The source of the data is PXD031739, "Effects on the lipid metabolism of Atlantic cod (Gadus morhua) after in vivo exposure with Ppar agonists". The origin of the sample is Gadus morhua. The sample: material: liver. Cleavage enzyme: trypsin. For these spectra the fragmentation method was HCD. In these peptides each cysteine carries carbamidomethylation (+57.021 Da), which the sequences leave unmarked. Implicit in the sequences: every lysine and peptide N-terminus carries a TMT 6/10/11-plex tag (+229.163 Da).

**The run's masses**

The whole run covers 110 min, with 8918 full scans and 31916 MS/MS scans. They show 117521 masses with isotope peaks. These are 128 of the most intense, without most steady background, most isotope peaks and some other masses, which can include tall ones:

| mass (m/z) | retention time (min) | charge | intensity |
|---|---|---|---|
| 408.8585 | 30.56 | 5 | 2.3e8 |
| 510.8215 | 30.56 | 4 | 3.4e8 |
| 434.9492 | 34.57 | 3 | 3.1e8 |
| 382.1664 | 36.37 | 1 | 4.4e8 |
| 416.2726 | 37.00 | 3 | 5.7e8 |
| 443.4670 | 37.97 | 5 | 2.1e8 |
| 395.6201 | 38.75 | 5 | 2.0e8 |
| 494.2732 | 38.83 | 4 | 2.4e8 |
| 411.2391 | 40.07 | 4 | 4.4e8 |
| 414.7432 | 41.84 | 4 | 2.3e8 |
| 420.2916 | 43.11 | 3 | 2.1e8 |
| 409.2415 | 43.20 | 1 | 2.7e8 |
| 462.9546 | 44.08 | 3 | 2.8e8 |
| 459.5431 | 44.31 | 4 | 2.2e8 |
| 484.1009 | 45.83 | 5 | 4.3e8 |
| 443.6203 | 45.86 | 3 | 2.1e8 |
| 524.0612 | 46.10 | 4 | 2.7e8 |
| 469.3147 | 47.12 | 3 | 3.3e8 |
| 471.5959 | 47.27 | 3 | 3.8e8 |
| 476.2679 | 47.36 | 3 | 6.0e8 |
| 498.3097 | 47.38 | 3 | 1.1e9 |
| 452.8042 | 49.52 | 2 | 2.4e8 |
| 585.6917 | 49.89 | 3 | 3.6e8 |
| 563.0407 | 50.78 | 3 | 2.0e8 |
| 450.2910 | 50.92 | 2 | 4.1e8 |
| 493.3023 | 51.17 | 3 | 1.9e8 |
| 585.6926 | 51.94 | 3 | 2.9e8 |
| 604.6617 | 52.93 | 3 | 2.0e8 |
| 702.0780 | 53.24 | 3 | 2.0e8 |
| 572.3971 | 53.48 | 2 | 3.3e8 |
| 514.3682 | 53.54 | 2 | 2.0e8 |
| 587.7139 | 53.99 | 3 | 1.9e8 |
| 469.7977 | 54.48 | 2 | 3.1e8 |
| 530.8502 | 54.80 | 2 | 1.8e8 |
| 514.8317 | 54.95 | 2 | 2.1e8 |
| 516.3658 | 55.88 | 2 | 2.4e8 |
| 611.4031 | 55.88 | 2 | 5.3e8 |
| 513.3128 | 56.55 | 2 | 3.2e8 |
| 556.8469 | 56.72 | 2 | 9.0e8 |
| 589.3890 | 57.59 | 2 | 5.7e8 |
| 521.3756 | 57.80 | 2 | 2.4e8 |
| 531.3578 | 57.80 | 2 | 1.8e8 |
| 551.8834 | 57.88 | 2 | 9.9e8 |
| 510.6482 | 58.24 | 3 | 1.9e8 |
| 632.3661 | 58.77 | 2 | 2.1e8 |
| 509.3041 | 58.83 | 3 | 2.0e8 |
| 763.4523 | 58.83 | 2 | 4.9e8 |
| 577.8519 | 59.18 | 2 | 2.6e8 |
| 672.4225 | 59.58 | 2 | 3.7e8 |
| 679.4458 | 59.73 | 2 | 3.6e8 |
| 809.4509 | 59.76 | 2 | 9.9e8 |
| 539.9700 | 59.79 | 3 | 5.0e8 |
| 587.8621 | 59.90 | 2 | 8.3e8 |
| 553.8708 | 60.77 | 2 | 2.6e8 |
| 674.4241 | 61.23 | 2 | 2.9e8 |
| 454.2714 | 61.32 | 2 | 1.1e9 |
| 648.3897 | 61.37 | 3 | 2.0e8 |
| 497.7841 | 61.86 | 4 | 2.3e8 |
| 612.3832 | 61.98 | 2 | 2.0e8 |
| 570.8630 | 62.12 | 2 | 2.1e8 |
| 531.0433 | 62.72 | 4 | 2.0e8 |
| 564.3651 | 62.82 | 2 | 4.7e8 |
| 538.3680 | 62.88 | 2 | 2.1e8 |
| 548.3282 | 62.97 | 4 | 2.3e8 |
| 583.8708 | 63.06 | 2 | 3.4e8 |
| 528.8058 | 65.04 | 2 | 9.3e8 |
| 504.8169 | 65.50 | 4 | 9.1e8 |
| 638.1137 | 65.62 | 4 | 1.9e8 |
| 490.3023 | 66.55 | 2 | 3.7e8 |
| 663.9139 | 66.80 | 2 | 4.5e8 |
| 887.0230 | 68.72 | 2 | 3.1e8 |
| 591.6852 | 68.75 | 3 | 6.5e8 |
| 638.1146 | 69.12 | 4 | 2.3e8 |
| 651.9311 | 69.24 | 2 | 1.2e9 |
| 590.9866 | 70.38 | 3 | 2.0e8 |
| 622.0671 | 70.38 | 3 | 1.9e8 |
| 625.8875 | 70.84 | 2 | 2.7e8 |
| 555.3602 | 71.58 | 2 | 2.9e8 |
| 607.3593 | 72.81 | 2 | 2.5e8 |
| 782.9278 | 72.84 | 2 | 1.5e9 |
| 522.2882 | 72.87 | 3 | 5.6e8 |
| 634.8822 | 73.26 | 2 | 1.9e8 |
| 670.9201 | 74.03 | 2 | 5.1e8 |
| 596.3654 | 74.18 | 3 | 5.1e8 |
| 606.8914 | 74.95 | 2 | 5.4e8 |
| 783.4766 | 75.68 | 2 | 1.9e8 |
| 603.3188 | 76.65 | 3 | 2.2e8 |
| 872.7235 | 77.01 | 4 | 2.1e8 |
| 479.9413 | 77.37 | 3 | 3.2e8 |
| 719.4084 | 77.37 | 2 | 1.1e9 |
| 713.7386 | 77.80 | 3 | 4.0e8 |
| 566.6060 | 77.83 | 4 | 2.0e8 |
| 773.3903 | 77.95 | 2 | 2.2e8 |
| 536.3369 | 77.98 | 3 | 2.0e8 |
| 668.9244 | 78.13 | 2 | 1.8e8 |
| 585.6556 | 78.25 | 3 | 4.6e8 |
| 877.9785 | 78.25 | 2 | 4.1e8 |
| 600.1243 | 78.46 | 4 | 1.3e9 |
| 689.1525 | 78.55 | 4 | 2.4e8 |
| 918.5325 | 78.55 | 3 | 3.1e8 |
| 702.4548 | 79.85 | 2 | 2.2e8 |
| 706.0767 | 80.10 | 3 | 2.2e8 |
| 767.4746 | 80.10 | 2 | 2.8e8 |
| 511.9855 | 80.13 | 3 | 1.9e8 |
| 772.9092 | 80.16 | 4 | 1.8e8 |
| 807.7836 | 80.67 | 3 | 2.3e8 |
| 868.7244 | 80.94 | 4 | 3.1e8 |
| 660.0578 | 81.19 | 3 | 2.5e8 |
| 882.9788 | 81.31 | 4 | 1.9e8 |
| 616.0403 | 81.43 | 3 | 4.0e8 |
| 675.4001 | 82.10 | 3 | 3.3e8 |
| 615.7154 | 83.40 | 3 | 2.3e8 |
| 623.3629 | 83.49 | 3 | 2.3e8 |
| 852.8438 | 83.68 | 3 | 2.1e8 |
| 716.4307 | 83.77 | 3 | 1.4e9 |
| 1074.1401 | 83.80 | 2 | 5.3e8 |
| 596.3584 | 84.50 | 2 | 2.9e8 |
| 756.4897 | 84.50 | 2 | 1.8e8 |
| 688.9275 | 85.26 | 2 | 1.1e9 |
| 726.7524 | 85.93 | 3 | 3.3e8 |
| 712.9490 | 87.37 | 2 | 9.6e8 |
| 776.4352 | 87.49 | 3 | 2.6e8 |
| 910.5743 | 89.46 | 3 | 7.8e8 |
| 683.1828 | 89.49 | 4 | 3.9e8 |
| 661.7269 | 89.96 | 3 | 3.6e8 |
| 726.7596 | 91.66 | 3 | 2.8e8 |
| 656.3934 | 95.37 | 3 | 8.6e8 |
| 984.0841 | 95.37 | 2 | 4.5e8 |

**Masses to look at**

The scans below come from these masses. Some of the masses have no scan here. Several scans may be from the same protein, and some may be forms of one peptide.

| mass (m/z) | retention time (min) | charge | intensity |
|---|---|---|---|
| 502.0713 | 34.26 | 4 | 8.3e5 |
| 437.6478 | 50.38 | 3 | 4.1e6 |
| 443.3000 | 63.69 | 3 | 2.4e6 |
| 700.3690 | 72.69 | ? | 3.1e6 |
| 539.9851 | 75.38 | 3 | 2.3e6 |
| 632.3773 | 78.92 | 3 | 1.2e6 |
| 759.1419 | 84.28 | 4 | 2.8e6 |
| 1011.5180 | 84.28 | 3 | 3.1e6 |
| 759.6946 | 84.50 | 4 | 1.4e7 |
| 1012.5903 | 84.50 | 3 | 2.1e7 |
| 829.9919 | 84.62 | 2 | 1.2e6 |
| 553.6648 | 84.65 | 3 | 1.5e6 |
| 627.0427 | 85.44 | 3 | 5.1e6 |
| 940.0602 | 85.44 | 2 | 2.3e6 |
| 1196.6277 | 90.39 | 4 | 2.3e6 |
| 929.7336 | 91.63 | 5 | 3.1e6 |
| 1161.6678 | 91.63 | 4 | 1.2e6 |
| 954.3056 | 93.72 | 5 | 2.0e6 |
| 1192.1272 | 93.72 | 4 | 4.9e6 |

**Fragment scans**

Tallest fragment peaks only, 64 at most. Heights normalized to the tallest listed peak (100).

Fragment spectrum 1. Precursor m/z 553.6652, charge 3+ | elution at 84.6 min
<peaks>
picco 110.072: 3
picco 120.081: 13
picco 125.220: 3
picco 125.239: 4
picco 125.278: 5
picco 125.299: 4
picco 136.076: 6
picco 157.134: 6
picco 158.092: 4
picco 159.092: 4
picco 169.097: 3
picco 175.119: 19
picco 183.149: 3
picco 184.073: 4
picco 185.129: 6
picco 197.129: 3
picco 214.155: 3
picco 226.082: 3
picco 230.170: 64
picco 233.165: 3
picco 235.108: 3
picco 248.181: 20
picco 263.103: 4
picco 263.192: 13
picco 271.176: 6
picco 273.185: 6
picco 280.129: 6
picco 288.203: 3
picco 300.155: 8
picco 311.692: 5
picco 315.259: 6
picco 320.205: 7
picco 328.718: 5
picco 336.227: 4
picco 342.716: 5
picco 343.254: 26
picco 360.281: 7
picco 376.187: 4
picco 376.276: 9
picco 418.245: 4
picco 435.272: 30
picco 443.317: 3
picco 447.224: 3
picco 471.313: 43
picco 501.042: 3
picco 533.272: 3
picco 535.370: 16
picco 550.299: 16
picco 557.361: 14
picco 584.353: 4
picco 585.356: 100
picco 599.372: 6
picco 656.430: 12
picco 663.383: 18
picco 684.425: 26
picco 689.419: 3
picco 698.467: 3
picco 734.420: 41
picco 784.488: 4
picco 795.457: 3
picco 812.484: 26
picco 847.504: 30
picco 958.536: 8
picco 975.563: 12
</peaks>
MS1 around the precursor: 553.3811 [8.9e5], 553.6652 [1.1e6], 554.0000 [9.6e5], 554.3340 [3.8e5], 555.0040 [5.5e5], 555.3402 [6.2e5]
Fragment matches: imm. F = 120.081, int. IA-CO = 157.134, y1-NH3 = 158.092, y1 = 175.119, int. IA = 185.129, intact tag = 230.170, int. DF-CO = 235.108, int. DF = 263.103, y2-NH3 = 271.176, y2 = 288.203, int. ALD = 300.155, a1 = 315.259, b1 = 343.254, int. LDF = 376.187, y3-NH3 = 418.245, y3 = 435.272, a2 = 443.317, int. ALDF = 447.224, b2 = 471.313, y4-NH3 = 533.272, y4 = 550.299, a3 = 557.361, b3 = 585.356, a4 = 656.430, y5 = 663.383, b4 = 684.425, y6 = 734.420, a5 = 784.488, b5-NH3 = 795.457, b5 = 812.484, y7 = 847.504, y8-NH3 = 958.536, y8 = 975.563
Rank 1: LQNVQIALDFLR
Posterior probability: 0.99
Source protein: Plectin b (A0A8C4Z566)

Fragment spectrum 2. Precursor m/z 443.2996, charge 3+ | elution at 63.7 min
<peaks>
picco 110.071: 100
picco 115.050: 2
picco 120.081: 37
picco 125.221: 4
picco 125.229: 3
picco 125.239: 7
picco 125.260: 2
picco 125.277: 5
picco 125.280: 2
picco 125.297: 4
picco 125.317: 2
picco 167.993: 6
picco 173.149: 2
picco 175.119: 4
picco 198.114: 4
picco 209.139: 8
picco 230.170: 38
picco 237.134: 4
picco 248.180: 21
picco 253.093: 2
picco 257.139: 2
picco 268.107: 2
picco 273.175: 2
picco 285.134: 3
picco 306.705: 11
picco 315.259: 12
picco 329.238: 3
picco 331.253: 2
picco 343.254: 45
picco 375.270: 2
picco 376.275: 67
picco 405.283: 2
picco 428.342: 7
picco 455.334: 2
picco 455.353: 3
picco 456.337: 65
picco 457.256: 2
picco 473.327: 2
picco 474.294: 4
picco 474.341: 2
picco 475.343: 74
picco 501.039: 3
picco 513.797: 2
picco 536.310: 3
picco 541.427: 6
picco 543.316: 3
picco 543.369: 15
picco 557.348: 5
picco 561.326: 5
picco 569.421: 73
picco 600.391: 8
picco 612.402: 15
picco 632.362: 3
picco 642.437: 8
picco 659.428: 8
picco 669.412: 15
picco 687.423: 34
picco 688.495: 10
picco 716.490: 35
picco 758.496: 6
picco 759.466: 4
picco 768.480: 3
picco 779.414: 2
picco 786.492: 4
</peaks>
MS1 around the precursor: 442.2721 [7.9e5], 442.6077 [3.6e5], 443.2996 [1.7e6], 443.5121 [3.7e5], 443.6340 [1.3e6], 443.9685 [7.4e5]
Fragment matches: imm. H = 110.071, imm. F = 120.081, int. HV-CO = 209.139, intact tag = 230.170, int. HV = 237.134, int. FH-CO = 257.139, int. FH = 285.134, y3++ = 306.705, a1 = 315.259, b1 = 343.254, y1 = 376.275, a2 = 428.342, b2 = 456.337, y2 = 475.343, a3 = 541.427, b3 = 569.421, y3 = 612.402, a4 = 688.495, b4 = 716.490, y4 = 759.466
Rank 1: LILFHVK
Posterior probability: 0.99
Source protein: Endoplasmic reticulum protein 44 (ERP44, A0A8C5FS69)

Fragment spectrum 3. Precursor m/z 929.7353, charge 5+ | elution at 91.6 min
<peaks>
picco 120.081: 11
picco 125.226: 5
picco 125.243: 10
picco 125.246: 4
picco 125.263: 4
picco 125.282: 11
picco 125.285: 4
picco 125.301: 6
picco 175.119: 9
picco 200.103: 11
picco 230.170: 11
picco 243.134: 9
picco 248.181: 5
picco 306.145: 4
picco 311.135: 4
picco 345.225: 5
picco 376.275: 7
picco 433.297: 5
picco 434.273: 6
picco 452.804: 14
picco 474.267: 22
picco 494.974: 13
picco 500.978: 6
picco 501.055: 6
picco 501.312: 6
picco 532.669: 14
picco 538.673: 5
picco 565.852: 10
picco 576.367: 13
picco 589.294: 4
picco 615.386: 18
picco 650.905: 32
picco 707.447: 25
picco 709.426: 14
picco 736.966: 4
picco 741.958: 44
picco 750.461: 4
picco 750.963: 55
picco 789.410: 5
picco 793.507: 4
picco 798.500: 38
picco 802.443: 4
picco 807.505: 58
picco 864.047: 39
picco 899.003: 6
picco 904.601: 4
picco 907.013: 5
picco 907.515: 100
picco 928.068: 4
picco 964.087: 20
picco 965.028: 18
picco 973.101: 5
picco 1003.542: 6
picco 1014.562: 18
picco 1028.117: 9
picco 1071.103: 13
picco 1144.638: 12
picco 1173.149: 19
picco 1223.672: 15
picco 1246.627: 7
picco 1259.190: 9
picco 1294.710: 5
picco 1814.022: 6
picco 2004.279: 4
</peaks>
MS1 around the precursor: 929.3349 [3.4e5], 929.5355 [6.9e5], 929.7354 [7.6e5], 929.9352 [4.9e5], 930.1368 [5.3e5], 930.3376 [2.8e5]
Fragment matches: imm. F = 120.081, y1 = 175.119, int. AQ = 200.103, intact tag = 230.170, int. LE = 243.134, int. TGF = 306.145, y3 = 345.225, b4++ = 452.804, y4 = 474.267, b6++ = 565.852, y5 = 589.294, b7++ = 615.386, b8++ = 650.905, b9++ = 707.447, b10-H2O++ = 741.958, b10++ = 750.963, y7 = 789.410, b11-H2O++ = 798.500, y12++ = 802.443, b11++ = 807.505, b12++ = 864.047, y14-NH3++ = 899.003, b4 = 904.601, y14++ = 907.515, b14++ = 964.087, y15++ = 965.028, y9 = 1003.542, y16++ = 1014.562, b15++ = 1028.117, y17++ = 1071.103, y18++ = 1144.638, y19++ = 1173.149, y20++ = 1223.672, y11 = 1246.627, y21++ = 1259.190, y22++ = 1294.710, y14 = 1814.022
Rank 1: GFLKPEVALSLLEAQAATGFIVDPLKNETLTVDEAVR at M+2
Posterior probability: 0.99
Source protein: Plectin b (A0A8C4Z566)

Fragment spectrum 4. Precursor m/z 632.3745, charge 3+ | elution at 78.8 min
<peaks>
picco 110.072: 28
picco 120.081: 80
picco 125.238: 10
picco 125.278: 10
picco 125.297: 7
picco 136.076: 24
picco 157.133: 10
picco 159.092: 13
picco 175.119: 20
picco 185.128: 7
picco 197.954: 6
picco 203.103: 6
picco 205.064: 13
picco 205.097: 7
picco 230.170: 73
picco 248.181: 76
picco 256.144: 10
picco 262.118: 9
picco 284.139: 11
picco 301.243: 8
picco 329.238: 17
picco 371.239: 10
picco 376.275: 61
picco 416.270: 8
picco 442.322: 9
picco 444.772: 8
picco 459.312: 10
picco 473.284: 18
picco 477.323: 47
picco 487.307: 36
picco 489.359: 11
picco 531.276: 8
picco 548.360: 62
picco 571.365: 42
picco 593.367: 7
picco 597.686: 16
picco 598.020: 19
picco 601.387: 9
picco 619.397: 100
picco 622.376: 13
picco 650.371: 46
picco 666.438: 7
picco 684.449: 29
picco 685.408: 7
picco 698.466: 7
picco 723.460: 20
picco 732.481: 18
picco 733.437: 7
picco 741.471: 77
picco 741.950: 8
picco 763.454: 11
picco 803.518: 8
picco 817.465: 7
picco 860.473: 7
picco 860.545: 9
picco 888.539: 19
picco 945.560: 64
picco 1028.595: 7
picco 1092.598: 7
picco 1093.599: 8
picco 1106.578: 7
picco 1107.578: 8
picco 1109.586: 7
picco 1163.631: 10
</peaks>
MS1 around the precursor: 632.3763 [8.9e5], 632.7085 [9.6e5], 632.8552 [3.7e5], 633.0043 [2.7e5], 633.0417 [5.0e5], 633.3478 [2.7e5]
Fragment matches: imm. F = 120.081, int. AI-CO = 157.133, int. AI = 185.128, int. GM[Oxidation] = 205.064, int. GF = 205.097, intact tag = 230.170, int. GFG = 262.118, a1 = 301.243, b1 = 329.238, y1 = 376.275, b2 = 442.322, y2-H2O = 459.312, y2 = 477.323, y3 = 548.360, b3 = 571.365, y4-H2O = 601.387, y4 = 619.397, b4-H2O = 666.438, b4 = 684.449, b5-H2O = 723.460, y5 = 732.481, b5 = 741.471, y6 = 803.518, a6 = 860.545, b6 = 888.539, b7 = 945.560, b8-CH4SO = 1028.595, b8 = 1092.598, b8 M+1 = 1093.599, b9 = 1163.631
Rank 1: VLEIGFGM[Oxidation]AIAATK
Posterior probability: 0.99
Source protein: Guanidinoacetate N-methyltransferase (gamt, A0A8C4YWI7)

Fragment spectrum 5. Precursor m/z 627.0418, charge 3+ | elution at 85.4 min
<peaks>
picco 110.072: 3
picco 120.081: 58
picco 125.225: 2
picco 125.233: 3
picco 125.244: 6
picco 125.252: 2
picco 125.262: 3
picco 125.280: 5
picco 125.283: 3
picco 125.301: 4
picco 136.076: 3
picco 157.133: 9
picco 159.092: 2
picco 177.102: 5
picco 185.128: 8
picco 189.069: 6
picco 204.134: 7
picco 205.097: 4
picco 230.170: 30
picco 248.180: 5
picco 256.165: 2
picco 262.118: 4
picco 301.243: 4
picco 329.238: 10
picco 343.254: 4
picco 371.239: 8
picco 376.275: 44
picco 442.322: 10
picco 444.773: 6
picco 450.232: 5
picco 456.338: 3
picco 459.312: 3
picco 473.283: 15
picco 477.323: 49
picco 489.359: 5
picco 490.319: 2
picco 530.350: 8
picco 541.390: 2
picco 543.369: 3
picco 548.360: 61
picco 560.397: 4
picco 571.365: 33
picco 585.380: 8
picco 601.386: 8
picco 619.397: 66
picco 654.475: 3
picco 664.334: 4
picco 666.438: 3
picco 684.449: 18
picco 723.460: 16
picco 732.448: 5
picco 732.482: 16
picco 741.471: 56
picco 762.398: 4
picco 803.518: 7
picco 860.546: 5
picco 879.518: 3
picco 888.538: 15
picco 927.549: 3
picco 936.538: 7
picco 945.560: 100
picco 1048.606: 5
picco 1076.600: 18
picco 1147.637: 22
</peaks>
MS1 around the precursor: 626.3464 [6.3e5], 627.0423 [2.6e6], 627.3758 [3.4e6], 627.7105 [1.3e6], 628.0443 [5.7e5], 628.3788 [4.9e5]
Compared with scan 4, this peptide measures about 16.00 Da lighter. The peaks in common include scan 4's b6, b7, y1, y2, y3, y4, y5 and y6. Shifted by that mass: scan 4's b8 to 1076.600, b9 to 1147.637.
Fragment matches: imm. F = 120.081, int. AI-CO = 157.133, int. GF-CO = 177.102, int. AI = 185.128, int. GM = 189.069, int. GF = 205.097, intact tag = 230.170, int. AIA = 256.165, int. GFG = 262.118, a1 = 301.243, b1 = 329.238, y1 = 376.275, b2 = 442.322, y2-H2O = 459.312, y2 = 477.323, y3-H2O = 530.350, a3 = 543.369, y3 = 548.360, b3 = 571.365, y4-H2O = 601.386, y4 = 619.397, b4-H2O = 666.438, b4 = 684.449, b5-H2O = 723.460, y5 = 732.482, b5 = 741.471, y6 = 803.518, a6 = 860.546, b6 = 888.538, b7-H2O = 927.549, b7 = 945.560, a8 = 1048.606, b8 = 1076.600, b9 = 1147.637
Rank 1: VLEIGFGMAIAATK
Posterior probability: 0.99
Source protein: Guanidinoacetate N-methyltransferase (gamt, A0A8C4YWI7)

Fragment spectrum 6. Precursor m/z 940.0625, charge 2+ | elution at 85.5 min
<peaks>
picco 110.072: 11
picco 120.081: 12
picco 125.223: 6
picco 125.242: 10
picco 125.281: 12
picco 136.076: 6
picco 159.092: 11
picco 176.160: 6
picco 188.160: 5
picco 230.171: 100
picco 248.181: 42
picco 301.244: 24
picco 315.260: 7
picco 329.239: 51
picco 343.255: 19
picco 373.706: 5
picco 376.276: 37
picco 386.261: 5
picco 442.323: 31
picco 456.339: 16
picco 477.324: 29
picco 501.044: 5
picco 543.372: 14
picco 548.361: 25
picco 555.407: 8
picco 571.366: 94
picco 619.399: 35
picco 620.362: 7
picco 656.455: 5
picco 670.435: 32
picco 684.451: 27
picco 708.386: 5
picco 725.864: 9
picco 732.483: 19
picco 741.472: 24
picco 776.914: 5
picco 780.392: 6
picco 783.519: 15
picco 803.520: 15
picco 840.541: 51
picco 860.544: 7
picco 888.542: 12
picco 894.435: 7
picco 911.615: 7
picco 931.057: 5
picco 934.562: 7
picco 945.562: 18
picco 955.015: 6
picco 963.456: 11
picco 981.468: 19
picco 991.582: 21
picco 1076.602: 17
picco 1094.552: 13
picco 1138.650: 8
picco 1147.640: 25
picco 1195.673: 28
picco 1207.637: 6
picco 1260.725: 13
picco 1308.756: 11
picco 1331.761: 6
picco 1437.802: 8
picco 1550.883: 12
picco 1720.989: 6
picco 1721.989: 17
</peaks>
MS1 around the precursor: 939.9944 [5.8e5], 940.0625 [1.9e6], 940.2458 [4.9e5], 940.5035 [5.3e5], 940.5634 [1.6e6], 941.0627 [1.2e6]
Same neutral mass as scan 5, in a different charge state and at about the same time. The peaks in common include that scan's b8, b9, y1, y2, y3, y4, y5 and y6.
Fragment matches: imm. F = 120.081, intact tag = 230.171, a1 = 301.244, b1 = 329.239, y1 = 376.276, b2 = 442.323, y2 = 477.324, a3 = 543.372, y3 = 548.361, b3 = 571.366, y4 = 619.399, a4 = 656.455, b4 = 684.451, y5 = 732.483, b5 = 741.472, y6 = 803.520, a6 = 860.544, b6 = 888.542, prec-H2O++ = 931.057, y7 = 934.562, b7 = 945.562, y8 = 991.582, b8 = 1076.602, y9 = 1138.650, b9 = 1147.640, y10 = 1195.673, b10 = 1260.725, y11 = 1308.756, b11 = 1331.761, y12 = 1437.802, y13 = 1550.883
Rank 1: VLEIGFGMAIAATK
Posterior probability: 0.99
Source protein: Guanidinoacetate N-methyltransferase (gamt, A0A8C4YWI7)

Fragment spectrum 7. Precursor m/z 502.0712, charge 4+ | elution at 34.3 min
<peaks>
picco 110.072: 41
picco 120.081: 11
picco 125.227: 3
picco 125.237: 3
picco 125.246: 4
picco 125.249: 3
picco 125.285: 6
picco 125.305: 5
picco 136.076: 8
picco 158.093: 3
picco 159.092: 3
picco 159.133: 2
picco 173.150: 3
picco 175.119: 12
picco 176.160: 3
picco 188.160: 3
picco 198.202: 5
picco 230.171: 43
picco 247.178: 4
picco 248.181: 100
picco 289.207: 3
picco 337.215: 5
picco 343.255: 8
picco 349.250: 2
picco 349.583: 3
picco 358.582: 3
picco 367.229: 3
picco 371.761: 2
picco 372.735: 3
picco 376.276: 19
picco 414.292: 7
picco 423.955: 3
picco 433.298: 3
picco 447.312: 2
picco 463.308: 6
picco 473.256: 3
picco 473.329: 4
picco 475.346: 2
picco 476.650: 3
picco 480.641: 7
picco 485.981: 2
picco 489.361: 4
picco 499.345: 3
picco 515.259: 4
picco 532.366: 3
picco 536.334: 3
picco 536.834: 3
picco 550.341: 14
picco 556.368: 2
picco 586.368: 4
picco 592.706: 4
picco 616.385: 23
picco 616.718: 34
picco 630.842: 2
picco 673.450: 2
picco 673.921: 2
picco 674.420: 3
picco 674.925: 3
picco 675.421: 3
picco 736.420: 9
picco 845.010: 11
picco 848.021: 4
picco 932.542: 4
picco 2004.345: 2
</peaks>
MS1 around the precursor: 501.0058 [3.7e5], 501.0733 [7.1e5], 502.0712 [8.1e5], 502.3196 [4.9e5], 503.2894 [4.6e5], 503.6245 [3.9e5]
Fragment matches: imm. W = 159.092, intact tag = 230.171, b3+++ = 358.582, y1 = 376.276, b5+++ = 423.955, y2 = 463.308, b6+++ = 485.981, y3 = 550.341, y4 = 736.420, y6 = 932.542
Rank 1: EKKPVWSSK
Posterior probability: 0.85
Source protein: Comitin-like (LOC115547994, A0A8C5BTP2)

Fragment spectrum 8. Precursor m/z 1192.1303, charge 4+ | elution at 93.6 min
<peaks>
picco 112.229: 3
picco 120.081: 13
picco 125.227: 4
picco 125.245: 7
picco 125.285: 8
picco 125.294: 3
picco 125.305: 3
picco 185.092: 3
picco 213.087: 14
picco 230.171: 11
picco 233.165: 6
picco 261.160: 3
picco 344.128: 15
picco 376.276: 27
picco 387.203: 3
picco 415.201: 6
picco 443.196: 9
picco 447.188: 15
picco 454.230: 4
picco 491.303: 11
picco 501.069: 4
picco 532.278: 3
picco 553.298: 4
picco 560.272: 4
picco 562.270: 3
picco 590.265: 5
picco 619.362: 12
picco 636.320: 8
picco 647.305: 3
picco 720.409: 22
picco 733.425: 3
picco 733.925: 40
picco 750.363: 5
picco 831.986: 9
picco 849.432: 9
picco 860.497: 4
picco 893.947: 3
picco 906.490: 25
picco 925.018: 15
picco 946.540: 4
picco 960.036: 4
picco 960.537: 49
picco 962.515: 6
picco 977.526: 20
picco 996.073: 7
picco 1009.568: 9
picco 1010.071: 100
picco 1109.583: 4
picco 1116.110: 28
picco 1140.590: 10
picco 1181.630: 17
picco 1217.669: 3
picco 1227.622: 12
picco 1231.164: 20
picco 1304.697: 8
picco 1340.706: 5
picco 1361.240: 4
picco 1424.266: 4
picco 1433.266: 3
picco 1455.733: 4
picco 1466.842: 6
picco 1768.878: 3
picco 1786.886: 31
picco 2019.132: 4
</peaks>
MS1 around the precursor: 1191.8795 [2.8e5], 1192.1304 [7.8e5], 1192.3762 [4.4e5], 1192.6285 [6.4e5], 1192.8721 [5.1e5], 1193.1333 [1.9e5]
Fragment matches: imm. F = 120.081, int. PS = 185.092, int. PD = 213.087, intact tag = 230.171, int. IF-CO = 233.165, int. IF = 261.160, int. PDM = 344.128, y1 = 376.276, int. VPDM = 443.196, int. PSFD = 447.188, int. PVGEA = 454.230, y2 = 491.303, int. PVGEAV = 553.298, int. PSFDL = 560.272, int. PDMVF = 590.265, y3 = 619.362, b4 = 636.320, int. PSFDLS = 647.305, y4 = 720.409, b9++ = 733.925, b5 = 750.363, b11++ = 831.986, b6 = 849.432, b12++ = 860.497, y13++ = 893.947, y5 = 906.490, b13++ = 925.018, b14++ = 960.537, b7 = 962.515, y6 = 977.526, b15++ = 1010.071, b8 = 1109.583, b17++ = 1116.110, y7 = 1140.590, b18++ = 1181.630, y8 = 1227.622, b19++ = 1231.164, b20++ = 1304.697, y9 = 1340.706, b21++ = 1361.240, b23-H2O++ = 1424.266, b23++ = 1433.266, y10 = 1455.733, b9 = 1466.842, y13-H2O = 1768.878, y13 = 1786.886, b15 = 2019.132
Rank 1: FSGDNVIFKPVGEAVPDMVFLGSLPSFDLSYAWTQDK at M+1
Posterior probability: 0.99
Source protein: Endoplasmic reticulum protein 44 (ERP44, A0A8C5FS69)

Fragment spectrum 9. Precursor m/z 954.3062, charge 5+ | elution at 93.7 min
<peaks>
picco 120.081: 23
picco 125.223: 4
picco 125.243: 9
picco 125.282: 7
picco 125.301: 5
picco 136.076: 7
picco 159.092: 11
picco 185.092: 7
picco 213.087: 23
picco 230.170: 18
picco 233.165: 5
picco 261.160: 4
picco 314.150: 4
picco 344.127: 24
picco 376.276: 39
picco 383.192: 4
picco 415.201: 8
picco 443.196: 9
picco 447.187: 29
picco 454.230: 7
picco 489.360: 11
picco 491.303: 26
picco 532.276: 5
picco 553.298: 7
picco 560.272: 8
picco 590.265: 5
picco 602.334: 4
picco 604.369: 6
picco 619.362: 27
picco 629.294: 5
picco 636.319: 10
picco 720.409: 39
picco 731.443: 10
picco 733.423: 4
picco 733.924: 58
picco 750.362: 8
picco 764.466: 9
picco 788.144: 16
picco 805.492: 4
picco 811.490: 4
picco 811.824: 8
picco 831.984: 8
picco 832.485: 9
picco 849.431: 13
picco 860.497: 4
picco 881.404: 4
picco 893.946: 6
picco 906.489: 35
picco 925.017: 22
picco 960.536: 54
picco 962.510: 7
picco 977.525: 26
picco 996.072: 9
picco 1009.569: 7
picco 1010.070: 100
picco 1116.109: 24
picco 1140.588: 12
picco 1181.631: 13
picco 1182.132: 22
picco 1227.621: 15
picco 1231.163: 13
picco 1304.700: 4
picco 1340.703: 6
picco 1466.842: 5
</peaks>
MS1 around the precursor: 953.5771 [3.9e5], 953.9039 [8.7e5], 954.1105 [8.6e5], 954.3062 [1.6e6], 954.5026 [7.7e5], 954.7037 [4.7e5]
Fragment matches: imm. F = 120.081, imm. Y = 136.076, imm. W = 159.092, int. PS = 185.092, int. PD = 213.087, intact tag = 230.170, int. IF-CO = 233.165, int. IF = 261.160, int. PDM = 344.127, y1 = 376.276, int. PVGE = 383.192, int. VPDM = 443.196, int. PSFD = 447.187, int. PVGEA = 454.230, y2 = 491.303, int. PVGEAV = 553.298, int. PSFDL = 560.272, int. PDMVF = 590.265, y3-NH3 = 602.334, y3 = 619.362, b4 = 636.319, y4 = 720.409, b9++ = 733.924, b5 = 750.362, b11++ = 831.984, b11++ M+1 = 832.485, b6 = 849.431, b12++ = 860.497, y13++ = 893.946, y5 = 906.489, b13++ = 925.017, b14++ = 960.536, b7 = 962.510, y6 = 977.525, b15++ = 1010.070, b17++ = 1116.109, y7 = 1140.588, b18++ = 1181.631, b18++ M+1 = 1182.132, y8 = 1227.621, b19++ = 1231.163, b20++ = 1304.700, y9 = 1340.703, b9 = 1466.842
Rank 1: FSGDNVIFKPVGEAVPDMVFLGSLPSFDLSYAWTQDK at M+3
Posterior probability: 0.99
Source protein: Endoplasmic reticulum protein 44 (ERP44, A0A8C5FS69)

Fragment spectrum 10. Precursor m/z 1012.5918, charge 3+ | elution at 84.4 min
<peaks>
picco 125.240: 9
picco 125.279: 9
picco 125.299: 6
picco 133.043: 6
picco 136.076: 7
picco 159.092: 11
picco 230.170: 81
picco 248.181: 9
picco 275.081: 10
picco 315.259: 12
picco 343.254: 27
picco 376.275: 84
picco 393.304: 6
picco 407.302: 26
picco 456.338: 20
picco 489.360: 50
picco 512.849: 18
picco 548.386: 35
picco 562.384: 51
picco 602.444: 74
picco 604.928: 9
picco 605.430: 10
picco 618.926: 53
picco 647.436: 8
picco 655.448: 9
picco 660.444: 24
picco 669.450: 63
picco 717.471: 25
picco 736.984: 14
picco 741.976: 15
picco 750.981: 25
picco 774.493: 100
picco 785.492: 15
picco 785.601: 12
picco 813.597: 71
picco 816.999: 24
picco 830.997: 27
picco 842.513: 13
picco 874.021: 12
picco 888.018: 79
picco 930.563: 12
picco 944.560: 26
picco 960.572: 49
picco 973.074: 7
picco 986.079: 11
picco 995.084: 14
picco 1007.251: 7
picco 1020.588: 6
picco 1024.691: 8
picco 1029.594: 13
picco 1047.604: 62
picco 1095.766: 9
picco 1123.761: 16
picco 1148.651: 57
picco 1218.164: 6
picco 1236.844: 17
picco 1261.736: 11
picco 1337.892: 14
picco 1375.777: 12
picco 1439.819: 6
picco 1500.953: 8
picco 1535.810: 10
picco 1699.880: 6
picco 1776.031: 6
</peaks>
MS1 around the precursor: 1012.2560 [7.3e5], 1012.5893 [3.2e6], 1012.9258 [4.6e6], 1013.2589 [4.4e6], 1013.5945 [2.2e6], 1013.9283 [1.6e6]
Fragment matches: imm. C(cam) = 133.043, imm. Y = 136.076, imm. W = 159.092, intact tag = 230.170, int. CN = 275.081, a1 = 315.259, b1 = 343.254, y1 = 376.275, b3++ = 407.302, b2 = 456.338, y2 = 489.360, b6++ = 512.849, b7++ = 562.384, y3 = 602.444, b8++ = 618.926, b9-H2O++ = 660.444, b9++ = 669.450, y4 = 717.471, b10-H2O++ = 741.976, b10++ = 750.981, y5 = 774.493, a3 = 785.601, b3 = 813.597, b11++ = 830.997, b12++ = 888.018, b13++ = 944.560, y6 = 960.572, b14-H2O++ = 986.079, b14++ = 995.084, b6 = 1024.691, y7-H2O = 1029.594, y7 = 1047.604, a7 = 1095.766, b7 = 1123.761, y8 = 1148.651, b8 = 1236.844, y9 = 1261.736, b9 = 1337.892, y10 = 1375.777, b10 = 1500.953, y11 = 1535.810
Rank 1: LLKPGGVLTYCNLTSWGDLLK
Posterior probability: 0.99
Source protein: Guanidinoacetate N-methyltransferase (gamt, A0A8C4YWI7)

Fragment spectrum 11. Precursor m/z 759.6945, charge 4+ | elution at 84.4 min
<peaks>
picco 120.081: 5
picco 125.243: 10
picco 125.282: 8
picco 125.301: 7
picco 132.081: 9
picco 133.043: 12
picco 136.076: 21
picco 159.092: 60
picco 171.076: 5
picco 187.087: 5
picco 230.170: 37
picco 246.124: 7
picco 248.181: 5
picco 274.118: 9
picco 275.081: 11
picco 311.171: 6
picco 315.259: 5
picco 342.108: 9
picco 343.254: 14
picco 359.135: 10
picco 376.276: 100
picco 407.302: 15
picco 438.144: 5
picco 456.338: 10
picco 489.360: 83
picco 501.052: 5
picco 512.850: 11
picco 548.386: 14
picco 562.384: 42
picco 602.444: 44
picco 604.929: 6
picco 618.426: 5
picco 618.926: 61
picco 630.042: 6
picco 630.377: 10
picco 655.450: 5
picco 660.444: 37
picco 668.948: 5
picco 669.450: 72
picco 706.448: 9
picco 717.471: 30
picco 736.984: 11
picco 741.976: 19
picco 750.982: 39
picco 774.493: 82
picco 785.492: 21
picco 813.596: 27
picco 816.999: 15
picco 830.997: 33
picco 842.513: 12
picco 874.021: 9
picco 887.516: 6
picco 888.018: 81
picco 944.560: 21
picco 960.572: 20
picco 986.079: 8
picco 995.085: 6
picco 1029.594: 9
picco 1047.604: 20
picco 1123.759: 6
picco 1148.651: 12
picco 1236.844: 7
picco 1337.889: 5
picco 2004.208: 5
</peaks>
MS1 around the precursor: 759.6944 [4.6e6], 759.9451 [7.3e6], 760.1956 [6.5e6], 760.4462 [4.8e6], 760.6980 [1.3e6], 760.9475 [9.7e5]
Same neutral mass as scan 10, at another charge and at about the same time. Shared peaks include that scan's y1, y2, y3, y4, y5, y6, y7 and y8.
Fragment matches: imm. C(cam) = 133.043, imm. Y = 136.076, imm. W = 159.092, intact tag = 230.170, int. SW-CO = 246.124, int. SW = 274.118, int. CN = 275.081, int. PGGV = 311.171, a1 = 315.259, b1 = 343.254, int. WGD = 359.135, y1 = 376.276, b3++ = 407.302, int. YCN = 438.144, b2 = 456.338, y2 = 489.360, b6++ = 512.850, b7++ = 562.384, y3 = 602.444, b8++ = 618.926, b9-H2O++ = 660.444, b9++ = 669.450, y4 = 717.471, b10-H2O++ = 741.976, b10++ = 750.982, y5 = 774.493, b3 = 813.596, b11++ = 830.997, b12++ = 888.018, b13++ = 944.560, y6 = 960.572, b14-H2O++ = 986.079, b14++ = 995.085, y7-H2O = 1029.594, y7 = 1047.604, b7 = 1123.759, y8 = 1148.651, b8 = 1236.844, b9 = 1337.889
Rank 1: LLKPGGVLTYCNLTSWGDLLK
Posterior probability: 0.99
Source protein: Guanidinoacetate N-methyltransferase (gamt, A0A8C4YWI7)

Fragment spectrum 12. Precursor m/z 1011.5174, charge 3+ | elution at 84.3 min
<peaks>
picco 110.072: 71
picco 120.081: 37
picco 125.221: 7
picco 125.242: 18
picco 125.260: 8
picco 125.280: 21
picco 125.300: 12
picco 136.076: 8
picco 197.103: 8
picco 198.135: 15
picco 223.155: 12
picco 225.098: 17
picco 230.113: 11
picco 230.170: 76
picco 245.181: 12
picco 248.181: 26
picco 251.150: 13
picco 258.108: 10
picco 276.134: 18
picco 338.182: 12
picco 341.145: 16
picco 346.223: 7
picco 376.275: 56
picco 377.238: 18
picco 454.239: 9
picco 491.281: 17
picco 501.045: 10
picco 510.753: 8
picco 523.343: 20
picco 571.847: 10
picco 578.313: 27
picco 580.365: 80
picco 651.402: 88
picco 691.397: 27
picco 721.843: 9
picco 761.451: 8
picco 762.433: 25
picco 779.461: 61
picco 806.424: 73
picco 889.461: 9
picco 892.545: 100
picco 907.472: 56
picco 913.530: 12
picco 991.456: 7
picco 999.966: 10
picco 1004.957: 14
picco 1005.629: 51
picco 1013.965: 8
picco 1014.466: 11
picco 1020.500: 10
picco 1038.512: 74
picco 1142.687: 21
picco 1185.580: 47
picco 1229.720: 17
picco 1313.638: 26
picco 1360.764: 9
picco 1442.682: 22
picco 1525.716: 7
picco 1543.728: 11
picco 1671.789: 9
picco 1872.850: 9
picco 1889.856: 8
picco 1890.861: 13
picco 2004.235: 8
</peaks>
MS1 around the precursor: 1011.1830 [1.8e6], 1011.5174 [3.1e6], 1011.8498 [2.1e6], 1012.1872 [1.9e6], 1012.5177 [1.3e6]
Fragment matches: imm. H = 110.072, imm. F = 120.081, int. SH-CO = 197.103, int. HL-CO = 223.155, int. SH = 225.098, int. TQ = 230.113, intact tag = 230.170, int. HL = 251.150, int. QE = 258.108, int. FQ = 276.134, int. SHL = 338.182, y1 = 376.275, b1 = 377.238, b2 = 491.281, y2 = 523.343, y8++ = 571.847, b3 = 578.313, y3 = 580.365, y4 = 651.402, b4 = 691.397, y5-NH3 = 762.433, y5 = 779.461, b5 = 806.424, b6-H2O = 889.461, y6 = 892.545, b6 = 907.472, b15-H2O++ = 1004.957, y7 = 1005.629, b15++ = 1013.965, b15++ M+1 = 1014.466, b7-H2O = 1020.500, b7 = 1038.512, y8 = 1142.687, b8 = 1185.580, y9 = 1229.720, b9 = 1313.638, y10 = 1360.764, b10 = 1442.682, b11-H2O = 1525.716, b11 = 1543.728, b12 = 1671.789, b14 = 1889.856, b14 M+1 = 1890.861
Rank 1: FNSIDTMFQETQMSHLLQAGFK at M+1
Posterior probability: 0.99
Source protein: Guanidinoacetate N-methyltransferase (gamt, A0A8C4YWI7)

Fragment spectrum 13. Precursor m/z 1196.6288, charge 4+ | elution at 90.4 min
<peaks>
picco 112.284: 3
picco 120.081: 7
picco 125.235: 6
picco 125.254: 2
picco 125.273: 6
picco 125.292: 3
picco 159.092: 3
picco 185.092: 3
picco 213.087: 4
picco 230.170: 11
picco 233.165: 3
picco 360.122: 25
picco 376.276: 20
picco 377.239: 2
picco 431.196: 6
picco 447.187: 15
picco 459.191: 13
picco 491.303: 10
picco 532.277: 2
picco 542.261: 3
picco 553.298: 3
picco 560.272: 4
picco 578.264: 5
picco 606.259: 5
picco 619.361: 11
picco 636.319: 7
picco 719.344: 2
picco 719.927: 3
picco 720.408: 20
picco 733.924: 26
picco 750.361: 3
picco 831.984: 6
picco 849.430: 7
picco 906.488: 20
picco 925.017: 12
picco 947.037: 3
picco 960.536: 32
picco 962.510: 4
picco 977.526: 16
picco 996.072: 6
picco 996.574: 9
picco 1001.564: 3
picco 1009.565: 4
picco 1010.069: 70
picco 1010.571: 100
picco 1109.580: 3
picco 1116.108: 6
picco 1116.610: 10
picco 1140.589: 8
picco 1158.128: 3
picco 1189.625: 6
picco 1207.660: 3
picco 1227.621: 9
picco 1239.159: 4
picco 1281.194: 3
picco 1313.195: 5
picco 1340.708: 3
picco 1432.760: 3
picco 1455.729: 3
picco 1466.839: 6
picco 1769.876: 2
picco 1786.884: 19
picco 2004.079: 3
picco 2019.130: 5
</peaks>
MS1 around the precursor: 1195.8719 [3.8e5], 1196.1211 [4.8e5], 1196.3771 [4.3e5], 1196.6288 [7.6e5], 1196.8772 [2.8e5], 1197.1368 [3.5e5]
Fragment matches: imm. F = 120.081, imm. W = 159.092, int. PS = 185.092, int. PD = 213.087, intact tag = 230.170, int. PDM[Oxidation] = 360.122, y1 = 376.276, b1 = 377.239, int. PSFD = 447.187, int. VPDM[Oxidation] = 459.191, y2 = 491.303, int. PVGEAV = 553.298, int. PSFDL = 560.272, int. PDM[Oxidation]VF = 606.259, y3 = 619.361, b4 = 636.319, int. PDM[Oxidation]VFL = 719.344, y4 = 720.408, b9++ = 733.924, b5 = 750.361, b11++ = 831.984, b6 = 849.430, y5 = 906.488, b13++ = 925.017, b14++ = 960.536, b7 = 962.510, y6 = 977.526, b15-NH3++ = 1001.564, b15++ = 1010.069, b15++ M+1 = 1010.571, b8 = 1109.580, b17++ = 1116.108, b17++ M+1 = 1116.610, y7 = 1140.589, b18++ = 1189.625, y8 = 1227.621, b19++ = 1239.159, y9 = 1340.708, b23-NH3++ = 1432.760, y10 = 1455.729, b9 = 1466.839, y13 = 1786.884, b15 = 2019.130
Rank 1: FSGDNVIFKPVGEAVPDM[Oxidation]VFLGSLPSFDLSYAWTQDK at M+3
Posterior probability: 0.99
Source protein: Endoplasmic reticulum protein 44 (ERP44, A0A8C5FS69)

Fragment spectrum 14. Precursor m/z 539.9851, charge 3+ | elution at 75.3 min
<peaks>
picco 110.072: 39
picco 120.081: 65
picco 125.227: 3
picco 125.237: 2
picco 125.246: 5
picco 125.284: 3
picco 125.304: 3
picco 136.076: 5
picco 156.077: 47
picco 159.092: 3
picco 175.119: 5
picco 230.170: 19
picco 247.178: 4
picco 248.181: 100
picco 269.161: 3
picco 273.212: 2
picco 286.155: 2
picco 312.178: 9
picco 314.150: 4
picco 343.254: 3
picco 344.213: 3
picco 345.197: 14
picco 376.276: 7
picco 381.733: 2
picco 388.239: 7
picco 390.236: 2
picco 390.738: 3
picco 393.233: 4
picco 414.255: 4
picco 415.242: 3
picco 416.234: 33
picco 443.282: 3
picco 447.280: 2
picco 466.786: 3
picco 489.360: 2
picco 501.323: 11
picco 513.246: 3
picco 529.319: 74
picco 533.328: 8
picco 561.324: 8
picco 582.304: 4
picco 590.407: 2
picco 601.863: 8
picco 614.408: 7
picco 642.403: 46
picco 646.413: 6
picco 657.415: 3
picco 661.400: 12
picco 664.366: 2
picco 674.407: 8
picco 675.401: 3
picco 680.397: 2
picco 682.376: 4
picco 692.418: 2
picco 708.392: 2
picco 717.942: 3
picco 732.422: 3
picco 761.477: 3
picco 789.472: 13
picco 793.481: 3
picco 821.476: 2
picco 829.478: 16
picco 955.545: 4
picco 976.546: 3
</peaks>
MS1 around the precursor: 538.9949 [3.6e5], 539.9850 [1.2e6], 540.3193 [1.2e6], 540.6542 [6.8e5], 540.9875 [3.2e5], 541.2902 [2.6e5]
Fragment matches: none made
Rank 1: not identified

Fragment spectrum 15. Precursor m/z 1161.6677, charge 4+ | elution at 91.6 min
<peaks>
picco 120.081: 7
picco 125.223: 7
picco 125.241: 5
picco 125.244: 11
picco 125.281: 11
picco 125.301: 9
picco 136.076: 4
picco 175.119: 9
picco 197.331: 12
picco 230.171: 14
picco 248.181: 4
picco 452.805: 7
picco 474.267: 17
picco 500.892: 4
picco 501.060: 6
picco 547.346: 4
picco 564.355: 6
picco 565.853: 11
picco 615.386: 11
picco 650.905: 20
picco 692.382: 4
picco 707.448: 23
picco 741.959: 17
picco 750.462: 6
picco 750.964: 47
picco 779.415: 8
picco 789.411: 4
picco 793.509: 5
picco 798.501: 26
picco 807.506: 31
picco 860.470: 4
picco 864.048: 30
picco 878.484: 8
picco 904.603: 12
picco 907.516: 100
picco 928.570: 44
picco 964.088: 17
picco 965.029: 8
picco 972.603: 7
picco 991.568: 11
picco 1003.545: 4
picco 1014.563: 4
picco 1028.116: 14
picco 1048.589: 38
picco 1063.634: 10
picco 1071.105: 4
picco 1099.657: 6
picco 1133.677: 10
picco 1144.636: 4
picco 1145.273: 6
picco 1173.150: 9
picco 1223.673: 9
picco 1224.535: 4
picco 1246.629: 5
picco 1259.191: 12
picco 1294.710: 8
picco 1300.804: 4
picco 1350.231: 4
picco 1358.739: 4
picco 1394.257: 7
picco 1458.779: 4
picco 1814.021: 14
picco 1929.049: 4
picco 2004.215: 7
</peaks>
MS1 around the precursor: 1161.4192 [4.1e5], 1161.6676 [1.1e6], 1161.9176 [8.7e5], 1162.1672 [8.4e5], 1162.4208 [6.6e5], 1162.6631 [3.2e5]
Fragment matches: imm. F = 120.081, y1 = 175.119, intact tag = 230.171, b4++ = 452.805, y4 = 474.267, b3 = 547.346, b6++ = 565.853, b7++ = 615.386, b8++ = 650.905, b9++ = 707.448, b10-H2O++ = 741.959, b10++ = 750.964, y7 = 789.411, b11-H2O++ = 798.501, b11++ = 807.506, b12++ = 864.048, b4 = 904.603, y14++ = 907.516, b13++ = 928.570, b14++ = 964.088, y15++ = 965.029, y9 = 1003.545, y16++ = 1014.563, b15++ = 1028.116, b16++ = 1063.634, y17++ = 1071.105, y18++ = 1144.636, y19++ = 1173.150, y20++ = 1223.673, y11 = 1246.629, y21++ = 1259.191, y22++ = 1294.710, b8 = 1300.804, y23-NH3++ = 1350.231, y23++ = 1358.739, y24++ = 1394.257, y25++ = 1458.779, y14 = 1814.021, y15 = 1929.049
Rank 1: GFLKPEVALSLLEAQAATGFIVDPLKNETLTVDEAVR at M+1
Posterior probability: 0.99
Source protein: Plectin b (A0A8C4Z566)

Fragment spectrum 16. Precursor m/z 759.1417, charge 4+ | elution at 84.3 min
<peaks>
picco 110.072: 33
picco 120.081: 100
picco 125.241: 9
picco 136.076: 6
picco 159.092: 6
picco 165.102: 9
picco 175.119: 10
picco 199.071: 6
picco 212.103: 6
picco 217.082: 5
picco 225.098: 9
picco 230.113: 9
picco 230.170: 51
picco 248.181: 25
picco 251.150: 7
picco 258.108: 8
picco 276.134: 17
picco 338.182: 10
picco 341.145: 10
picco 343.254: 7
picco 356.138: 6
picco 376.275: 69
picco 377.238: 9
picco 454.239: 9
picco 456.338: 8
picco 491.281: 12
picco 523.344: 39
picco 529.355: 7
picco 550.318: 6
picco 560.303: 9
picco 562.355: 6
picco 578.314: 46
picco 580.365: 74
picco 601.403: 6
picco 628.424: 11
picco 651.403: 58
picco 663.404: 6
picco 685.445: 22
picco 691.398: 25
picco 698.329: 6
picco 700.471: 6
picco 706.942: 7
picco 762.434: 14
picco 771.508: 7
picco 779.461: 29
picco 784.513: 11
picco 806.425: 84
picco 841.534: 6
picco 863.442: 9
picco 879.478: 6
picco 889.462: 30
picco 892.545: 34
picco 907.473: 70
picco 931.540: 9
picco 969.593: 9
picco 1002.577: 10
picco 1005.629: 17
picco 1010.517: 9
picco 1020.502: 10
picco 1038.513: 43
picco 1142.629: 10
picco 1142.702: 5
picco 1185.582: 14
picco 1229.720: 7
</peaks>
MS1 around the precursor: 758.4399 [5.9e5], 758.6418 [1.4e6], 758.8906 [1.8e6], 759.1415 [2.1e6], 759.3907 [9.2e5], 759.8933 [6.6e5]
Fragment matches: imm. H = 110.072, imm. F = 120.081, int. DT-H2O = 199.071, int. TQ-H2O = 212.103, int. DT = 217.082, int. SH = 225.098, int. TQ = 230.113, intact tag = 230.170, int. HL = 251.150, int. QE = 258.108, int. FQ = 276.134, int. SHL = 338.182, int. MSH = 356.138, y1 = 376.275, b1 = 377.238, b2 = 491.281, y2 = 523.344, a3 = 550.318, b3-H2O = 560.303, y3-H2O = 562.355, b3 = 578.314, y3 = 580.365, y4 = 651.403, a4 = 663.404, b4 = 691.398, y5-NH3 = 762.434, y5 = 779.461, b5 = 806.425, a6 = 879.478, b6-H2O = 889.462, y6 = 892.545, b6 = 907.473, y7 = 1005.629, a7 = 1010.517, b7-H2O = 1020.502, b7 = 1038.513, b8 = 1185.582, y9 = 1229.720
Rank 1: FNSIDTMFQETQMSHLLQAGFK at M+2
Posterior probability: 0.98
Source protein: Guanidinoacetate N-methyltransferase (gamt, A0A8C4YWI7)

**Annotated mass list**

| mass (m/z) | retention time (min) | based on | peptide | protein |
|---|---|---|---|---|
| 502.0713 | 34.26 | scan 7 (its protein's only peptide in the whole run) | EKKPVWSSK | Comitin-like (A0A8C5BTP2) (rests on one peptide) |
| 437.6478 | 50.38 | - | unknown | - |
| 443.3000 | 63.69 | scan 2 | LILFHVK | ERP44 |
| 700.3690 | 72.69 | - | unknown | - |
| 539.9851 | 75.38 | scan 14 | unknown | - |
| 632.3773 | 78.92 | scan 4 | VLEIGFGM[Oxidation]AIAATK | gamt |
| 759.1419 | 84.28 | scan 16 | FNSIDTMFQETQMSHLLQAGFK at M+2 | gamt |
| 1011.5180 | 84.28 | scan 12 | FNSIDTMFQETQMSHLLQAGFK at M+1 | gamt |
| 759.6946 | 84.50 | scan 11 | LLKPGGVLTYCNLTSWGDLLK | gamt |
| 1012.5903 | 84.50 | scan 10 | LLKPGGVLTYCNLTSWGDLLK | gamt |
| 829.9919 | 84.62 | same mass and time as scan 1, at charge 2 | LQNVQIALDFLR | Plectin b (A0A8C4Z566) |
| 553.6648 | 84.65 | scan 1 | LQNVQIALDFLR | Plectin b (A0A8C4Z566) |
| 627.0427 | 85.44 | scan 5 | VLEIGFGMAIAATK | gamt |
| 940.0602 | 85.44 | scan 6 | VLEIGFGMAIAATK | gamt |
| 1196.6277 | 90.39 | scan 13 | FSGDNVIFKPVGEAVPDM[Oxidation]VFLGSLPSFDLSYAWTQDK at M+3 | ERP44 |
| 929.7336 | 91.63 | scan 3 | GFLKPEVALSLLEAQAATGFIVDPLKNETLTVDEAVR at M+2 | Plectin b (A0A8C4Z566) |
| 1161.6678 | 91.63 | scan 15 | GFLKPEVALSLLEAQAATGFIVDPLKNETLTVDEAVR at M+1 | Plectin b (A0A8C4Z566) |
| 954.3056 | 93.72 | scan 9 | FSGDNVIFKPVGEAVPDMVFLGSLPSFDLSYAWTQDK at M+3 | ERP44 |
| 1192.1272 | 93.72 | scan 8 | FSGDNVIFKPVGEAVPDMVFLGSLPSFDLSYAWTQDK at M+1 | ERP44 |

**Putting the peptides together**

- Scans 1, 3 and 15: 2 peptides of Plectin b (A0A8C4Z566). These scans cover residues 255-266 and 3842-3878 of its 4650 residues.
- Scans 2, 8, 9 and 13: 2 peptides of Endoplasmic reticulum protein 44 (ERP44, A0A8C5FS69). These scans cover residues 190-226 and 250-256 of its 395 residues.
- Scans 4, 5, 6, 10, 11, 12 and 16: 3 peptides of Guanidinoacetate N-methyltransferase (gamt, A0A8C4YWI7). These scans cover residues 62-75, 157-177 and 180-201 of its 234 residues.